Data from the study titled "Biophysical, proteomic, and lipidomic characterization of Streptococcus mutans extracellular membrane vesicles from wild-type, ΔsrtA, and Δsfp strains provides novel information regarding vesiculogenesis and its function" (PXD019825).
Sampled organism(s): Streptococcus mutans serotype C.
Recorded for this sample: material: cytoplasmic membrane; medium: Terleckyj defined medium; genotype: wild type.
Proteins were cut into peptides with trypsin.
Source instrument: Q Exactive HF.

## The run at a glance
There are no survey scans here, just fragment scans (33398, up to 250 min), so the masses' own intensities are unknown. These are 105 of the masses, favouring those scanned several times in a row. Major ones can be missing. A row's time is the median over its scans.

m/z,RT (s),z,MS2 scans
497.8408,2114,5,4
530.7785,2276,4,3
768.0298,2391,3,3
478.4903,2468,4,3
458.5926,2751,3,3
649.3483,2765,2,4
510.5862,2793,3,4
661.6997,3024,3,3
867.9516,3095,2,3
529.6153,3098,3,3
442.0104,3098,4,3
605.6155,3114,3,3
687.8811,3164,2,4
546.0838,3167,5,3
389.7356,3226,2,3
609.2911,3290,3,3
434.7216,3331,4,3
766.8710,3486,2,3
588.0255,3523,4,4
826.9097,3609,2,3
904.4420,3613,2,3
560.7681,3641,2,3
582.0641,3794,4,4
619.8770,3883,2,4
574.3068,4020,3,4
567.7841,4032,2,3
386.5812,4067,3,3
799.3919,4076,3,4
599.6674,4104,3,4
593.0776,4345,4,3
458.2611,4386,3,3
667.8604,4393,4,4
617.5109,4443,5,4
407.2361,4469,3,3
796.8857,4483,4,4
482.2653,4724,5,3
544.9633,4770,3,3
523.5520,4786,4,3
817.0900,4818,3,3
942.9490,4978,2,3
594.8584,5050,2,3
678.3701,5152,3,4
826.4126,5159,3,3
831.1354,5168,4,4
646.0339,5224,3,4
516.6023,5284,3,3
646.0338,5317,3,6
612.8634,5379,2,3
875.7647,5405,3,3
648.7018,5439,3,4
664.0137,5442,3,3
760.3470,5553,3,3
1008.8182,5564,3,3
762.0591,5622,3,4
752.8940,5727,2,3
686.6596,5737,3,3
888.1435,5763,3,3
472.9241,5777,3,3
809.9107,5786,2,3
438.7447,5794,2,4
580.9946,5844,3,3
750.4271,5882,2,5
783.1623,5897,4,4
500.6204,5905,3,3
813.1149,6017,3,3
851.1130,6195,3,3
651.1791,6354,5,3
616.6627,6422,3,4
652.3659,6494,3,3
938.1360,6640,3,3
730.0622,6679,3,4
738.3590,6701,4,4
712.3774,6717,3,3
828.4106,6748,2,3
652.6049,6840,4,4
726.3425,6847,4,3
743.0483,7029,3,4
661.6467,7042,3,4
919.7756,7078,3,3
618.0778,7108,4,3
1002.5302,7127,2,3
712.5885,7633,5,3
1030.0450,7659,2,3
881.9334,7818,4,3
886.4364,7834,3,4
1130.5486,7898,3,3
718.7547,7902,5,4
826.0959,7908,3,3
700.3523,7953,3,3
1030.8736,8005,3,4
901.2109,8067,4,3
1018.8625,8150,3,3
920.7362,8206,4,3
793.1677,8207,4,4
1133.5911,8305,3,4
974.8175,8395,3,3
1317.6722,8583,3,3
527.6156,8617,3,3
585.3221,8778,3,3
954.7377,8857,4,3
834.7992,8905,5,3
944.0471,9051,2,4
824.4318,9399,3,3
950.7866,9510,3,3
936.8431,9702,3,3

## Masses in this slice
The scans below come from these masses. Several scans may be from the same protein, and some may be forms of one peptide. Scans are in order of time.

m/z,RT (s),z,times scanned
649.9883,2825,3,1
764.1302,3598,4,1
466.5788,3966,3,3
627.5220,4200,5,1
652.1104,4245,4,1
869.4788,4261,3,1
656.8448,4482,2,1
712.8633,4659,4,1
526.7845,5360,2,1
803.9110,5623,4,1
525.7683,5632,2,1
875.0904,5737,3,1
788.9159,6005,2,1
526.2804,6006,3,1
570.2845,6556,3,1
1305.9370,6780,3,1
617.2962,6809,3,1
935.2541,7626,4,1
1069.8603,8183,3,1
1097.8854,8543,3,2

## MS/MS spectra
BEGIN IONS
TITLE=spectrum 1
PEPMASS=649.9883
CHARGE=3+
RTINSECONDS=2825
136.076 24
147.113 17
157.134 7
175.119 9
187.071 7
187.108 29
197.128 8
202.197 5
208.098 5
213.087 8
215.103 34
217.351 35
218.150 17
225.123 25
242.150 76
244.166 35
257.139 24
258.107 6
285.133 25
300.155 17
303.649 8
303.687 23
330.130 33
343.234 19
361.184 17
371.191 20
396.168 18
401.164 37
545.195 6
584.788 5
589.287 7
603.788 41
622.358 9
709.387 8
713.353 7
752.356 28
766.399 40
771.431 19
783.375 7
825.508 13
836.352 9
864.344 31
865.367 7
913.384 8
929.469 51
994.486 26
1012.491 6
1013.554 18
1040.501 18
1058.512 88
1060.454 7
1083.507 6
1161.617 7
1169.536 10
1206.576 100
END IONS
Explained peaks:
ion	m/z
y1	147.113
y3	343.234
y9	994.486
y11	1206.576
y11++	603.788
b3	242.150
IAD internal	300.155
DVD internal	330.130
AIAD internal	371.191
ADVD internal	401.164
Assignment: GAIADVDVPDAEQEGHPVK isolated at M+1
Probability correct: 85%
Other possibilities: other (15%)
Source protein: Hemerythrin-like domain-containing protein (SMU_1151c, Q8DU08)

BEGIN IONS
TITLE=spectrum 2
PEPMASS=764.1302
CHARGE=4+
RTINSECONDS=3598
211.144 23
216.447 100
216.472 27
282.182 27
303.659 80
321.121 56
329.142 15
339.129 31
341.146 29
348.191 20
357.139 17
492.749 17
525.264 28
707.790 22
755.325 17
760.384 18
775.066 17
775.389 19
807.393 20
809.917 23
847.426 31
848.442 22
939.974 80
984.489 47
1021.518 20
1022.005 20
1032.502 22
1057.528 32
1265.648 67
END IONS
Explained peaks:
ion	m/z
y3	348.191
y7	760.384
y8	847.426
y9	984.489
y9++	492.749
y12	1265.648
y17++	939.974
y18++	1021.518
y21+++	775.066
b4-H2O	357.139
PIA internal	282.182
GADP internal	341.146
Assignment: EASSIGADPIAYPKEQMPLAHSNNIANSK
Probability correct: 90%
Source protein: Uncharacterized protein (SMU_501, Q8DVI7)

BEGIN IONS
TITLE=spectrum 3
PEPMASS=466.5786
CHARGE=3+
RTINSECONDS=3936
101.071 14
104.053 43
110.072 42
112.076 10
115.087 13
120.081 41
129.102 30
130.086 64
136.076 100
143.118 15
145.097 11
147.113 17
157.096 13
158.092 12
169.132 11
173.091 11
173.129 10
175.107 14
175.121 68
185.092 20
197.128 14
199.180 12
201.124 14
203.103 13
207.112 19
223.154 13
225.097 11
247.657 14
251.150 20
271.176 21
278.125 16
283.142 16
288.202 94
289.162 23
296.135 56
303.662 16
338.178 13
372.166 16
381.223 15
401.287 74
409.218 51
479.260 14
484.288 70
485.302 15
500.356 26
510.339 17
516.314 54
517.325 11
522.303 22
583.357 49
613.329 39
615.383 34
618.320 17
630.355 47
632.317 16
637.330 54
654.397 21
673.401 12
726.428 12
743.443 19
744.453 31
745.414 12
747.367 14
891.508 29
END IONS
Explained peaks:
ion	m/z
y1	175.121
y2	288.202
y3	401.287
y4	516.314
y5	630.355
b3	296.135
b4	409.218
b5	522.303
b6	637.330
y1-NH3	158.092
y2-NH3	271.176
y5-NH3	613.329
b3-H2O	278.125
a4	381.223
HLID internal	479.260
imm(M)	104.053
imm(H)	110.072
Assignment: ASHLIDMNDIIR
Probability correct: 99%
Source protein: Peptide deformylase (def, Q8DWC2)

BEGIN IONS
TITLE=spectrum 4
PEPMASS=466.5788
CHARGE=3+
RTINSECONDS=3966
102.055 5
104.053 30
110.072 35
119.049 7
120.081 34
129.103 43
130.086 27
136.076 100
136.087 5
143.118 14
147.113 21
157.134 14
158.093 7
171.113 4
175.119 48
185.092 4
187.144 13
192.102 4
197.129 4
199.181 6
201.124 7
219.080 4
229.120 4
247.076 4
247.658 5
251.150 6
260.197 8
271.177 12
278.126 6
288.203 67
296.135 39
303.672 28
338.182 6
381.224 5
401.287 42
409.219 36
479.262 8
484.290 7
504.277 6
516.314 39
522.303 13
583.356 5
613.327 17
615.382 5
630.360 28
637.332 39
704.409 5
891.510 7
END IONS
Same precursor as scan 3. Shared peaks include scan 3's b4, b5, b6, y1, y2, y3, y4 and y5.
Explained peaks:
ion	m/z
y1	175.119
y2	288.203
y3	401.287
y4	516.314
y5	630.360
b3	296.135
b4	409.219
b5	522.303
b6	637.332
y1-NH3	158.093
y2-NH3	271.177
y5-NH3	613.327
b3-H2O	278.126
a4	381.224
ID-CO internal	201.124
DM-CO internal	219.080
ID internal	229.120
DM internal	247.076
HL internal	251.150
SHL internal	338.182
HLID internal	479.262
imm(M)	104.053
imm(H)	110.072
Assignment: ASHLIDMNDIIR
Probability correct: 99%
Source protein: Peptide deformylase (def, Q8DWC2)

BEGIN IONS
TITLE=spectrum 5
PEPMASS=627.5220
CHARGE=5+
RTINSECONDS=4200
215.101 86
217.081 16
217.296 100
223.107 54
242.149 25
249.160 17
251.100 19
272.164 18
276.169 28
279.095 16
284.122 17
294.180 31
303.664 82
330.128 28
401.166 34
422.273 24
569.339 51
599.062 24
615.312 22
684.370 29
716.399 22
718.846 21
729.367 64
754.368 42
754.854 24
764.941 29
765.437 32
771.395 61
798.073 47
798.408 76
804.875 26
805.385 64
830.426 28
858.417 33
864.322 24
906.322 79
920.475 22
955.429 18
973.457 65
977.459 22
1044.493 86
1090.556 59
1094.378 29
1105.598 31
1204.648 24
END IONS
Explained peaks:
ion	m/z
y7	830.426
y9	1105.598
y10	1204.648
y12++	716.399
y13++	764.941
y19++	1090.556
y21+++	798.073
b3	242.149
y5-NH3	569.339
y13++ iso1	765.437
y21+++ iso1	798.408
Assignment: GAIADVDVPDAEQEGHPVKVFKDENLALR isolated at M+1
Probability correct: 75%
Other possibilities: GAIADVDVPDAEQ[Deamidated]EGHPVKVFKDENLALR (15%)
Either deamidation, or the instrument picked a heavier isotope.
Source protein: Hemerythrin-like domain-containing protein (SMU_1151c, Q8DU08)

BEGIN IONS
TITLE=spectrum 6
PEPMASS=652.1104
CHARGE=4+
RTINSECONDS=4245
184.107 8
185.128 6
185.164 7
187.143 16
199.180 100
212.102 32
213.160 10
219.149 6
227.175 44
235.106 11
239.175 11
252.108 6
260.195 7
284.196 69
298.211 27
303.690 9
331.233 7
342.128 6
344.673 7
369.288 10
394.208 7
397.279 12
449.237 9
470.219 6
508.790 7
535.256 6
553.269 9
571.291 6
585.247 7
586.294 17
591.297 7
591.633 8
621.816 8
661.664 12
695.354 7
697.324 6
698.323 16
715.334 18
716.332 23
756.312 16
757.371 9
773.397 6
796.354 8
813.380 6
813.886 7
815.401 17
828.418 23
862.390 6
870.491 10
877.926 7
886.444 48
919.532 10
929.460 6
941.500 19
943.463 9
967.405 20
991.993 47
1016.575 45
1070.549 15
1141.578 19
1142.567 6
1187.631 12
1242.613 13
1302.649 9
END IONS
Explained peaks:
ion	m/z
y2	260.195
y3	331.233
y9	1016.575
y9++	508.790
y11	1187.631
y14++	773.397
y16++	886.444
y16+++	591.297
y17++	943.463
y18++	991.993
y18+++	661.664
b2	227.175
b3	298.211
b4	397.279
y16-NH3++	877.926
a2	199.180
PN-CO internal	184.107
IA internal	185.128
VL-CO internal	185.164
PN internal	212.102
VL internal	213.160
AY internal	235.106
IAV internal	284.196
PED internal	342.128
PEDK internal	470.219
PEDKD internal	585.247
y16+++ iso1	591.633
Assignment: IIAVLIPNPEDKDGNPPKEAYALK
Probability correct: 99%
Source protein: Peptide deformylase (def, Q8DWC2)
Probable second peptide in the scan: TLNHSYVNSSDFTAELLEHTNSK (4+, m/z 652.56): y4 449.237, b5 553.269, y5 586.294, y6 715.334, b6 716.332, b7 815.401, y7 828.418, y8 941.500, y9 1070.549, y10 1141.578

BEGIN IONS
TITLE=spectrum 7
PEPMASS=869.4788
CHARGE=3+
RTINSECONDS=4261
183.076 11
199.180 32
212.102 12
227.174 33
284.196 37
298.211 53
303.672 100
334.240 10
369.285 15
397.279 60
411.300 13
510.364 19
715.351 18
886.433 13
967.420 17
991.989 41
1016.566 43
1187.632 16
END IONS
Explained peaks:
ion	m/z
y9	1016.566
y11	1187.632
y16++	886.433
y18++	991.989
b2	227.174
b3	298.211
b4	397.279
b5	510.364
a2	199.180
a4	369.285
PN internal	212.102
IAV internal	284.196
Assignment: IIAVLIPNPEDKDGNPPKEAYALK isolated at M+1
Probability correct: 90%
Source protein: Peptide deformylase (def, Q8DWC2)

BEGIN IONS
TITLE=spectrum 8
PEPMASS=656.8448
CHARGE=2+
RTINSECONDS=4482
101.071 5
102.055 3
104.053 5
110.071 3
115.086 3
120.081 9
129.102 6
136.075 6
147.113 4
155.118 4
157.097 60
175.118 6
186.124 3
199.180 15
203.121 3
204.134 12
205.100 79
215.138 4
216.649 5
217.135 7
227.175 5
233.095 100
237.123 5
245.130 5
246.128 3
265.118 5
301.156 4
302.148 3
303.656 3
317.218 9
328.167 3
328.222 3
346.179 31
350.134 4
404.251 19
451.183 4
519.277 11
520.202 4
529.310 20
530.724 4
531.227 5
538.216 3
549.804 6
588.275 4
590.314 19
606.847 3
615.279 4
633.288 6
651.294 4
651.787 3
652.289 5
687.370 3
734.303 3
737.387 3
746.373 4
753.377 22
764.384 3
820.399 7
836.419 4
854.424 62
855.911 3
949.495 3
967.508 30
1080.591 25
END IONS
Explained peaks:
ion	m/z
y1	147.113
y2	204.134
y3	317.218
y4	404.251
y5	519.277
y6	590.314
y7	753.377
y8	854.424
y9	967.508
y10	1080.591
b2	233.095
b3	346.179
y1-H2O	129.102
y2-H2O	186.124
y8-H2O	836.419
y9-H2O	949.495
b3-H2O	328.167
a2	205.100
LI-CO internal	199.180
IT internal	215.138
ML-CO internal	217.135
LI internal	227.175
TY-CO internal	237.123
ML internal	245.130
TY internal	265.118
LIT internal	328.222
YAD internal	350.134
TYAD internal	451.183
imm(M)	104.053
imm(Y)	136.075
Assignment: TMLITYADSLGK
Probability correct: 99%
Source protein: Sucrose phosphorylase (gtfA, P10249)

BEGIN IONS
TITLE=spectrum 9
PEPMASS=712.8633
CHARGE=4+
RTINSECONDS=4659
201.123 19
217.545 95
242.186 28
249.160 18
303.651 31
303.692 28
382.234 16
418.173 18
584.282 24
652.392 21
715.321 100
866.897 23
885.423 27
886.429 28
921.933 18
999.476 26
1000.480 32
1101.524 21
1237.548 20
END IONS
Explained peaks:
ion	m/z
y4	584.282
y5	715.321
y7	885.423
y8	999.476
b2	242.186
y7 iso1	886.429
y8 iso1	1000.480
Assignment: LKGYQSIVVQHEIDHTNGIMFFDR isolated at M+1
Probability correct: 55%
Other possibilities: other (45%)
Source protein: Peptide deformylase (def, Q8DWC2), if the peptide is right

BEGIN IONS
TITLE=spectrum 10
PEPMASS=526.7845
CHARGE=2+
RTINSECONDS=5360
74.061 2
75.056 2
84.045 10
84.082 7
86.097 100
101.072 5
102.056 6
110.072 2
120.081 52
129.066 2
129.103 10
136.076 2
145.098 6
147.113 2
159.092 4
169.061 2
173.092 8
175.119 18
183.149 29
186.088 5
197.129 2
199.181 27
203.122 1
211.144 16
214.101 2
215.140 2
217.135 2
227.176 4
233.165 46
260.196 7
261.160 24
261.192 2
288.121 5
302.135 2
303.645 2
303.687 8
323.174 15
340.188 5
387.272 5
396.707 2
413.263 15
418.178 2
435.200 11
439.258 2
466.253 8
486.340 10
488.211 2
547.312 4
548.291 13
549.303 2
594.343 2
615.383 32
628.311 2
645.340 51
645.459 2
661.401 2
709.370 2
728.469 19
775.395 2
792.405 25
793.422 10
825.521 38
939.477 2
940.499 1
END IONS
Explained peaks:
ion	m/z
y1	175.119
y3	435.200
y4	548.291
y5	645.340
y5++	323.174
y6	792.405
y6++	396.707
y7	939.477
b2	261.160
y3-NH3	418.178
y5-NH3	628.311
a2	233.165
PI-CO internal	183.149
PI internal	211.144
imm(E-H2O)	84.045
imm(L/I)	86.097
imm(E)	102.056
imm(F)	120.081
Assignment: LFFPIMER
Probability correct: 99%
Source protein: Hemerythrin-like domain-containing protein (SMU_1151c, Q8DU08)
Probable second peptide in the scan: IIPLEVVLR (2+, m/z 526.35): b2 227.176, y3 387.272, y4 486.340, y5 615.383, y6 728.469, y7 825.521

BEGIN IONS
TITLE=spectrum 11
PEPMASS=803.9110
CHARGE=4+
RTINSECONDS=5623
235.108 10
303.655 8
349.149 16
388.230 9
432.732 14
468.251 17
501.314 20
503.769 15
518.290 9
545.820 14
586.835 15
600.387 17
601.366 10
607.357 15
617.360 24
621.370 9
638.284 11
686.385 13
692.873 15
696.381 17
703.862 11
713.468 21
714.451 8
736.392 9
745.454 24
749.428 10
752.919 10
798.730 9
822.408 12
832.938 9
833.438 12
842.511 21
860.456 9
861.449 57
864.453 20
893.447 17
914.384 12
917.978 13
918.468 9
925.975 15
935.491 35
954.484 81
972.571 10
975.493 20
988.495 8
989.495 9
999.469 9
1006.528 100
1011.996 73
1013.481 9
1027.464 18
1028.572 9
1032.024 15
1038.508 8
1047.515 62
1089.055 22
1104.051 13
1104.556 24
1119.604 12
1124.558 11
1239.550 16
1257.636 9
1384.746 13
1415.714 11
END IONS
Explained peaks:
ion	m/z
y5	607.357
y6	736.392
y9++	545.820
y12++	696.381
y13++	752.919
y14++	832.938
y15++	861.449
y16++	925.975
y17++	954.484
y18++	1011.996
y19++	1047.515
y20++	1104.051
b6	621.370
b7	749.428
b8	864.453
b8++	432.732
b9	935.491
b9++	468.251
b10	1006.528
b10++	503.769
b11	1119.604
y19-H2O++	1038.508
b9-NH3	918.468
b10-NH3	989.495
y14++ iso1	833.438
y20++ iso1	1104.556
Assignment: IIAHSVQDAALADGEGC[Carbamidomethyl]LSVDRVVEGYVIR
Probability correct: 99%
Source protein: Peptide deformylase (def, Q8DWC2)

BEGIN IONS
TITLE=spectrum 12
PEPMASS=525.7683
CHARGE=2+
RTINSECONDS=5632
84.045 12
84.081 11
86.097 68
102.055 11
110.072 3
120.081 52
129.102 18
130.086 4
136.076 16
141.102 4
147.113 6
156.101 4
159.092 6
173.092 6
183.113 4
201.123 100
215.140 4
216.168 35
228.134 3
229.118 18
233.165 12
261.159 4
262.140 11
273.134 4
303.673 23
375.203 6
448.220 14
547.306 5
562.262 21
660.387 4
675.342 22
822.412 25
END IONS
Explained peaks:
ion	m/z
y1	147.113
y2	262.140
y3	448.220
y4	562.262
y5	675.342
y6	822.412
b2	229.118
y1-H2O	129.102
y1-NH3	130.086
a2	201.123
LN internal	228.134
LF-CO internal	233.165
LF internal	261.159
FLN internal	375.203
imm(K-NH3)	84.081
imm(L/I)	86.097
imm(F)	120.081
imm(W)	159.092
Assignment: DLFLNWDK
Probability correct: 99%
Source protein: Sucrose phosphorylase (gtfA, P10249)

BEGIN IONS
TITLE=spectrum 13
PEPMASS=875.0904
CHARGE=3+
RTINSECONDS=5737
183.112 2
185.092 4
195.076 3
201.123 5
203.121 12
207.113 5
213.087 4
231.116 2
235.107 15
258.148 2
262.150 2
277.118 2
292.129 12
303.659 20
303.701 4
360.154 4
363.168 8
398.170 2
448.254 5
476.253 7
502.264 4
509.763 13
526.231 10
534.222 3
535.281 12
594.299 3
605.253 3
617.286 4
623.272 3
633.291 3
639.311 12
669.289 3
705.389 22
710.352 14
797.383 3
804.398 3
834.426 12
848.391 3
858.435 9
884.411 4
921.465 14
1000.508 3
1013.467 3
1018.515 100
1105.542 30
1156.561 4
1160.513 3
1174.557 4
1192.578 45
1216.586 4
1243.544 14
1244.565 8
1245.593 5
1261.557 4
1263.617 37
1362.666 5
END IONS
Explained peaks:
ion	m/z
y2	262.150
y4	448.254
y5	535.281
y7	705.389
y8	834.426
y9	921.465
y10	1018.515
y10++	509.763
y11	1105.542
y12	1192.578
y13	1263.617
y14	1362.666
b2	235.107
b3	398.170
b4	526.231
b5	639.311
b6	710.352
b7	797.383
b8	884.411
b10	1160.513
b11	1261.557
y10-H2O	1000.508
y12-H2O	1174.557
y13-H2O	1245.593
b9-H2O	1013.467
b11-H2O	1243.544
b11-NH3	1244.565
a2	207.113
TV-H2O internal	183.112
SP internal	185.092
TV internal	201.123
FE internal	277.118
YQ internal	292.129
AYQ internal	363.168
AYQI internal	476.253
Assignment: YAYQIASSFETVASSPSEGLSSVSR
Probability correct: 99%
Source protein: Uncharacterized protein (SMU_501, Q8DVI7)

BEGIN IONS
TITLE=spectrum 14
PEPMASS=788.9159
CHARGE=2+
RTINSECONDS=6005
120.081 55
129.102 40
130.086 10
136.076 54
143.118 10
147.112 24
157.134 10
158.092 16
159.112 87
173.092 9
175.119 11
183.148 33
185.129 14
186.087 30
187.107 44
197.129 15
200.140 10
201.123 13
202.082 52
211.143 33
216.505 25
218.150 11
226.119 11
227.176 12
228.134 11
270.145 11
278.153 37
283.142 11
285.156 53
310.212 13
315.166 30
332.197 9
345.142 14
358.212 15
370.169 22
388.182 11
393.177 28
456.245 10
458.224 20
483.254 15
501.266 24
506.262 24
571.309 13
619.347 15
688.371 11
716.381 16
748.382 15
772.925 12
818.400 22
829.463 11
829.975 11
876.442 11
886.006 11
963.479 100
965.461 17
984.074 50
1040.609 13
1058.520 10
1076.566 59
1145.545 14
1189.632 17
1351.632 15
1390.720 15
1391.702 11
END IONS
Explained peaks:
ion	m/z
y1	147.112
y2	278.153
y3	393.177
y4	506.262
y5	619.347
y6	748.382
y7	876.442
y8	963.479
y9	1076.566
y10	1189.632
y12	1390.720
b2	187.107
b4	388.182
b5	501.266
y1-H2O	129.102
y1-NH3	130.086
b4-H2O	370.169
b5-H2O	483.254
a2	159.112
SNL internal	315.166
SQE internal	345.142
ISQE internal	458.224
Assignment: SVSNLISQELLDMK
Probability correct: 99%
Source protein: ORF2 protein (ORF2, P95775)

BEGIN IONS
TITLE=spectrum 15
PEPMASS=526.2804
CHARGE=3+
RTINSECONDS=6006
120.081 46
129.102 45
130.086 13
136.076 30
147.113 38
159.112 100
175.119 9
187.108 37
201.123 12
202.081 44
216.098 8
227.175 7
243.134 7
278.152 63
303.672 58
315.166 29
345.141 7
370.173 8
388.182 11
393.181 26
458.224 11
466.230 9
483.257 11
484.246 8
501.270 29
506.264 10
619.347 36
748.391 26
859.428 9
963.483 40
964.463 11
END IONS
The same neutral mass as scan 14, in a different charge state and at about the same time. Shared peaks include that scan's b5, y1, y2, y3, y4, y5, y6 and y8.
Explained peaks:
ion	m/z
y1	147.113
y2	278.152
y3	393.181
y4	506.264
y5	619.347
y6	748.391
y8	963.483
b2	187.108
b4	388.182
b5	501.270
y1-H2O	129.102
y1-NH3	130.086
y7-NH3	859.428
b4-H2O	370.173
b5-H2O	483.257
a2	159.112
IS internal	201.123
SN internal	202.081
SQ internal	216.098
LI internal	227.175
EL internal	243.134
SNL internal	315.166
SQE internal	345.141
ISQE internal	458.224
Assignment: SVSNLISQELLDMK
Probability correct: 99%
Source protein: ORF2 protein (ORF2, P95775)

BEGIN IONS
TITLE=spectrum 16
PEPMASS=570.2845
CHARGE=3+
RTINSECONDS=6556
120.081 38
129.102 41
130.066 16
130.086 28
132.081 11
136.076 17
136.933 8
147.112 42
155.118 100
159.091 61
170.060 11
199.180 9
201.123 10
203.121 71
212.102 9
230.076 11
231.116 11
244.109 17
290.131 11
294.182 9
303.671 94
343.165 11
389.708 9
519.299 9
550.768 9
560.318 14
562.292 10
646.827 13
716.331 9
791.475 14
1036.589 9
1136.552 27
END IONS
Explained peaks:
ion	m/z
y1	147.112
y2	294.182
y6	791.475
y9	1136.552
y11++	646.827
b2	231.116
y1-H2O	129.102
y1-NH3	130.086
a2	203.121
WG internal	244.109
imm(F)	120.081
imm(W)	159.091
Assignment: VMWGVDDDIRDLFK
Probability correct: 90%
Source protein: Hemerythrin-like domain-containing protein (SMU_1151c, Q8DU08)

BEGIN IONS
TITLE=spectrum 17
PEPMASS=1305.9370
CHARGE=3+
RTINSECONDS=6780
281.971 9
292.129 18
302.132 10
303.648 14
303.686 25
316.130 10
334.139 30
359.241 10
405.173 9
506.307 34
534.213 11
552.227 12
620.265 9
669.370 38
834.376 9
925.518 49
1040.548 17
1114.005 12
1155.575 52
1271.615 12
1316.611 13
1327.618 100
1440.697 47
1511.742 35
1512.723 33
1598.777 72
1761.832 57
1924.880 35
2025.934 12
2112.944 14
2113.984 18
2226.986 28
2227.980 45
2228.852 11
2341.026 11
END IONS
Explained peaks:
ion	m/z
y3	359.241
y4	506.307
y5	669.370
y7	925.518
y8	1040.548
y9	1155.575
y11	1327.618
y12	1440.697
y13	1511.742
y14	1598.777
y15	1761.832
y16	1924.880
y17	2025.934
y18	2112.944
y19	2226.986
y19++	1114.005
b5	552.227
b3-H2O	334.139
b4-H2O	405.173
b5-H2O	534.213
YQ internal	292.129
TAE internal	302.132
y19 iso1	2227.980
Assignment: YSTAEYNNLDIYQINSTYYSALGDDDQKYFLAR isolated at M+1
Probability correct: 30%
Other possibilities: YSTAEYNNLDIYQ[Deamidated]INSTYYSALGDDDQKYFLAR (25%); YSTAEYNNLDIYQIN[Deamidated]STYYSALGDDDQKYFLAR (20%); YSTAEYN[Deamidated]NLDIYQINSTYYSALGDDDQKYFLAR (10%); other (15%)
Either deamidation, or the instrument picked a heavier isotope.
Source protein: Sucrose phosphorylase (gtfA, P10249), if the peptide is right

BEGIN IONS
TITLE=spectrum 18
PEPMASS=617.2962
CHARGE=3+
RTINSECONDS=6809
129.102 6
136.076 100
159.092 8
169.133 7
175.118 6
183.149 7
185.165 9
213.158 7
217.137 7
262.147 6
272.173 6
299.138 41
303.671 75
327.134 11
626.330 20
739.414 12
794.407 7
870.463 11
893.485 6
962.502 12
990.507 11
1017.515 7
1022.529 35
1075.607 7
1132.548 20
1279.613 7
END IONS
Explained peaks:
ion	m/z
y1	175.118
y2	262.147
y5	626.330
y6	739.414
y7	870.463
y8	1017.515
y9	1132.548
y10	1279.613
b2	327.134
a2	299.138
imm(Y)	136.076
Assignment: YYLMFDFMINHISR
Probability correct: 99%
Source protein: Sucrose phosphorylase (gtfA, P10249)

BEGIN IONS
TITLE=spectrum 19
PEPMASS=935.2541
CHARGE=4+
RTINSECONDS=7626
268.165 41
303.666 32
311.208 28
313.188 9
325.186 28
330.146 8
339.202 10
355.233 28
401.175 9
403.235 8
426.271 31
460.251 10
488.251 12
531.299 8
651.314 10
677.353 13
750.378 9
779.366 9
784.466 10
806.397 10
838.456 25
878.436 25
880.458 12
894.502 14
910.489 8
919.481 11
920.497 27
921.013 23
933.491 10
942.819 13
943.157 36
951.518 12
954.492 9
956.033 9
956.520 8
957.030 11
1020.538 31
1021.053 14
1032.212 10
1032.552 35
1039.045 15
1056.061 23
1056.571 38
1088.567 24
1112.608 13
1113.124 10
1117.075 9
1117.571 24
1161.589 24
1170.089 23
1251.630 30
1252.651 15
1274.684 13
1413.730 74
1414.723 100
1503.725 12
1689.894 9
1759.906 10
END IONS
Explained peaks:
ion	m/z
y6	677.353
y7	806.397
y8	919.481
y8++	460.251
y9	1032.552
y10	1161.589
y11	1274.684
y16	1759.906
y16++	880.458
y19++	1039.045
y20++	1088.567
y21++	1170.089
y22++	1251.630
y25++	1413.730
y25+++	942.819
b3	355.233
b4	426.271
b9-NH3	894.502
PGI internal	268.165
IQA internal	313.188
PQV internal	325.186
IPQ internal	339.202
PQVY internal	488.251
PQVYY internal	651.314
PQVYYV internal	750.378
y25+++ iso1	943.157
Assignment: LIQAFAPGIPQVYYVGFLAGKNDLELLESTKEGR isolated at M+1
Probability correct: 90%
Source protein: Sucrose phosphorylase (gtfA, P10249)

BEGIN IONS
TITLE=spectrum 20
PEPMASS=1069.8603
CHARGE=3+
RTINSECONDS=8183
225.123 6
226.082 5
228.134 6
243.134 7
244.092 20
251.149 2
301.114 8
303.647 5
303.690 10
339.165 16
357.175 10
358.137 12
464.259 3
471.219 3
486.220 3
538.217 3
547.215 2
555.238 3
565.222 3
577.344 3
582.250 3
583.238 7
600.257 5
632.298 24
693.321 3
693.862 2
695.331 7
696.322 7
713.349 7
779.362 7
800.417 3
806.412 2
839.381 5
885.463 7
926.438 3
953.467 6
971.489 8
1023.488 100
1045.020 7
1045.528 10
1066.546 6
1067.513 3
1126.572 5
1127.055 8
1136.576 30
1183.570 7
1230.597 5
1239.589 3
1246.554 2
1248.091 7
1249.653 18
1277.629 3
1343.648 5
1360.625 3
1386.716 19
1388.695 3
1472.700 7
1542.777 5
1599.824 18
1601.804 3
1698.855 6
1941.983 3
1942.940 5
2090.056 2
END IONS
Explained peaks:
ion	m/z
y6	632.298
y7	779.362
y8	926.438
y9	1023.488
y10	1136.576
y11	1249.653
y12	1386.716
y12++	693.862
y14	1542.777
y15	1599.824
y15++	800.417
y17++	885.463
y19	1941.983
y19++	971.489
y20++	1045.020
y21++	1126.572
y22++	1183.570
y23++	1248.091
b2	243.134
b3	357.175
b4	486.220
b5	600.257
b6	713.349
y23-NH3++	1239.589
b2-H2O	225.123
b3-H2O	339.165
b5-H2O	582.250
b5-NH3	583.238
b6-H2O	695.331
b6-NH3	696.322
NE-H2O internal	226.082
LN internal	228.134
NE internal	244.092
HL internal	251.149
NEN internal	358.137
LNEN internal	471.219
y20++ iso1	1045.528
Assignment: ELNENIENYFGDAVGGVHLLPFFPSTGDR
Probability correct: 90%
Source protein: Sucrose phosphorylase (gtfA, P10249)

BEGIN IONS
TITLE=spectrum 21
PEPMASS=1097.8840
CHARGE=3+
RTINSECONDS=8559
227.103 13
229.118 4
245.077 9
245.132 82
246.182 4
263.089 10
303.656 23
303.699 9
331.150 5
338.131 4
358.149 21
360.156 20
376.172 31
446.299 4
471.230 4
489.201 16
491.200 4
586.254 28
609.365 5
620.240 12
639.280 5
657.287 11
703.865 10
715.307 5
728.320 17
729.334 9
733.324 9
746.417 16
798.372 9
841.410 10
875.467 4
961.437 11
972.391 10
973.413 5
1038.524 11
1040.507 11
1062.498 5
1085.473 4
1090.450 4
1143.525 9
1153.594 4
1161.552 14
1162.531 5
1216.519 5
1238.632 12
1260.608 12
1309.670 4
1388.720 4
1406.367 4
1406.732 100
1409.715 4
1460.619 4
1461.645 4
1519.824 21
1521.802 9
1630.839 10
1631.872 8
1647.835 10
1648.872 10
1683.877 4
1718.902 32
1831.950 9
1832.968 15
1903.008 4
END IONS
Explained peaks:
ion	m/z
y2	246.182
y4	446.299
y5	609.365
y6	746.417
y7	875.467
y8	1038.524
y10	1238.632
y11	1309.670
y12	1406.732
y12++	703.865
y13	1519.824
y15	1718.902
y17	1903.008
b2	245.132
b3	376.172
b6	733.324
b9	1090.450
b13	1460.619
y12-H2O	1388.720
y14-NH3	1630.839
b6-H2O	715.307
EP internal	227.103
ID internal	229.118
DE internal	245.077
MM internal	263.089
MID internal	360.156
PEML internal	471.230
MIDE internal	489.201
MMID internal	491.200
PEMLD internal	586.254
PEMLDA internal	657.287
Assignment: IMMIDEPEMLDAAIAQLPASLYEHYTVVK
Probability correct: 99%
Source protein: Sugar-phosphatase (SMU_718c, Q8DV06)

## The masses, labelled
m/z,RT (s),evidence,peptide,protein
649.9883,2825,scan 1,GAIADVDVPDAEQEGHPVK isolated at M+1,Hemerythrin-like domain-containing protein (Q8DU08)
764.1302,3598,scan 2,EASSIGADPIAYPKEQMPLAHSNNIANSK,Uncharacterized protein (Q8DVI7)
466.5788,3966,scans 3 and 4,ASHLIDMNDIIR,def
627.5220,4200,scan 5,GAIADVDVPDAEQEGHPVKVFKDENLALR isolated at M+1 (uncertain),Hemerythrin-like domain-containing protein (Q8DU08)
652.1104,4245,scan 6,IIAVLIPNPEDKDGNPPKEAYALK,def
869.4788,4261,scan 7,IIAVLIPNPEDKDGNPPKEAYALK isolated at M+1,def
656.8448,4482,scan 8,TMLITYADSLGK,gtfA
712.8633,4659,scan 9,LKGYQSIVVQHEIDHTNGIMFFDR isolated at M+1 (uncertain),"def, if the peptide is right"
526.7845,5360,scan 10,LFFPIMER,Hemerythrin-like domain-containing protein (Q8DU08)
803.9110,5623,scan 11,IIAHSVQDAALADGEGC[Carbamidomethyl]LSVDRVVEGYVIR,def
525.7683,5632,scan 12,DLFLNWDK,gtfA
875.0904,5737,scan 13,YAYQIASSFETVASSPSEGLSSVSR,Uncharacterized protein (Q8DVI7)
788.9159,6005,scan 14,SVSNLISQELLDMK,ORF2
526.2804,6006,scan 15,SVSNLISQELLDMK,ORF2
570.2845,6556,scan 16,VMWGVDDDIRDLFK,Hemerythrin-like domain-containing protein (Q8DU08)
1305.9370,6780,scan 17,YSTAEYNNLDIYQINSTYYSALGDDDQKYFLAR isolated at M+1 (only a guess),"gtfA, if the peptide is right"
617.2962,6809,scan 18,YYLMFDFMINHISR,gtfA
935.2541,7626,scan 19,LIQAFAPGIPQVYYVGFLAGKNDLELLESTKEGR isolated at M+1,gtfA
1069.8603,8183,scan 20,ELNENIENYFGDAVGGVHLLPFFPSTGDR,gtfA
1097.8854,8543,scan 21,IMMIDEPEMLDAAIAQLPASLYEHYTVVK,Sugar-phosphatase (Q8DV06)

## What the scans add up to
- Scans 1, 5, 10 and 16: 4 peptides of Hemerythrin-like domain-containing protein (SMU_1151c, Q8DU08). These scans cover residues 74-102, 151-158 and 167-180 of its 455 residues.
- Scans 2 and 13: 2 peptides of Uncharacterized protein (SMU_501, Q8DVI7). These scans cover residues 59-87 and 253-277 of its 364 residues.
- Scans 3, 4, 6, 7 and 11: 3 peptides of Peptide deformylase (def, Q8DWC2). These scans cover residues 10-21, 84-107 and 115-144 of its 204 residues. Scan 9 may belong here too.
- Scans 8, 12, 18, 19 and 20: 5 peptides of Sucrose phosphorylase (gtfA, P10249). These scans cover residues 7-18, 22-50, 77-90, 109-116 and 359-392 of its 481 residues. Scan 17 may belong here too.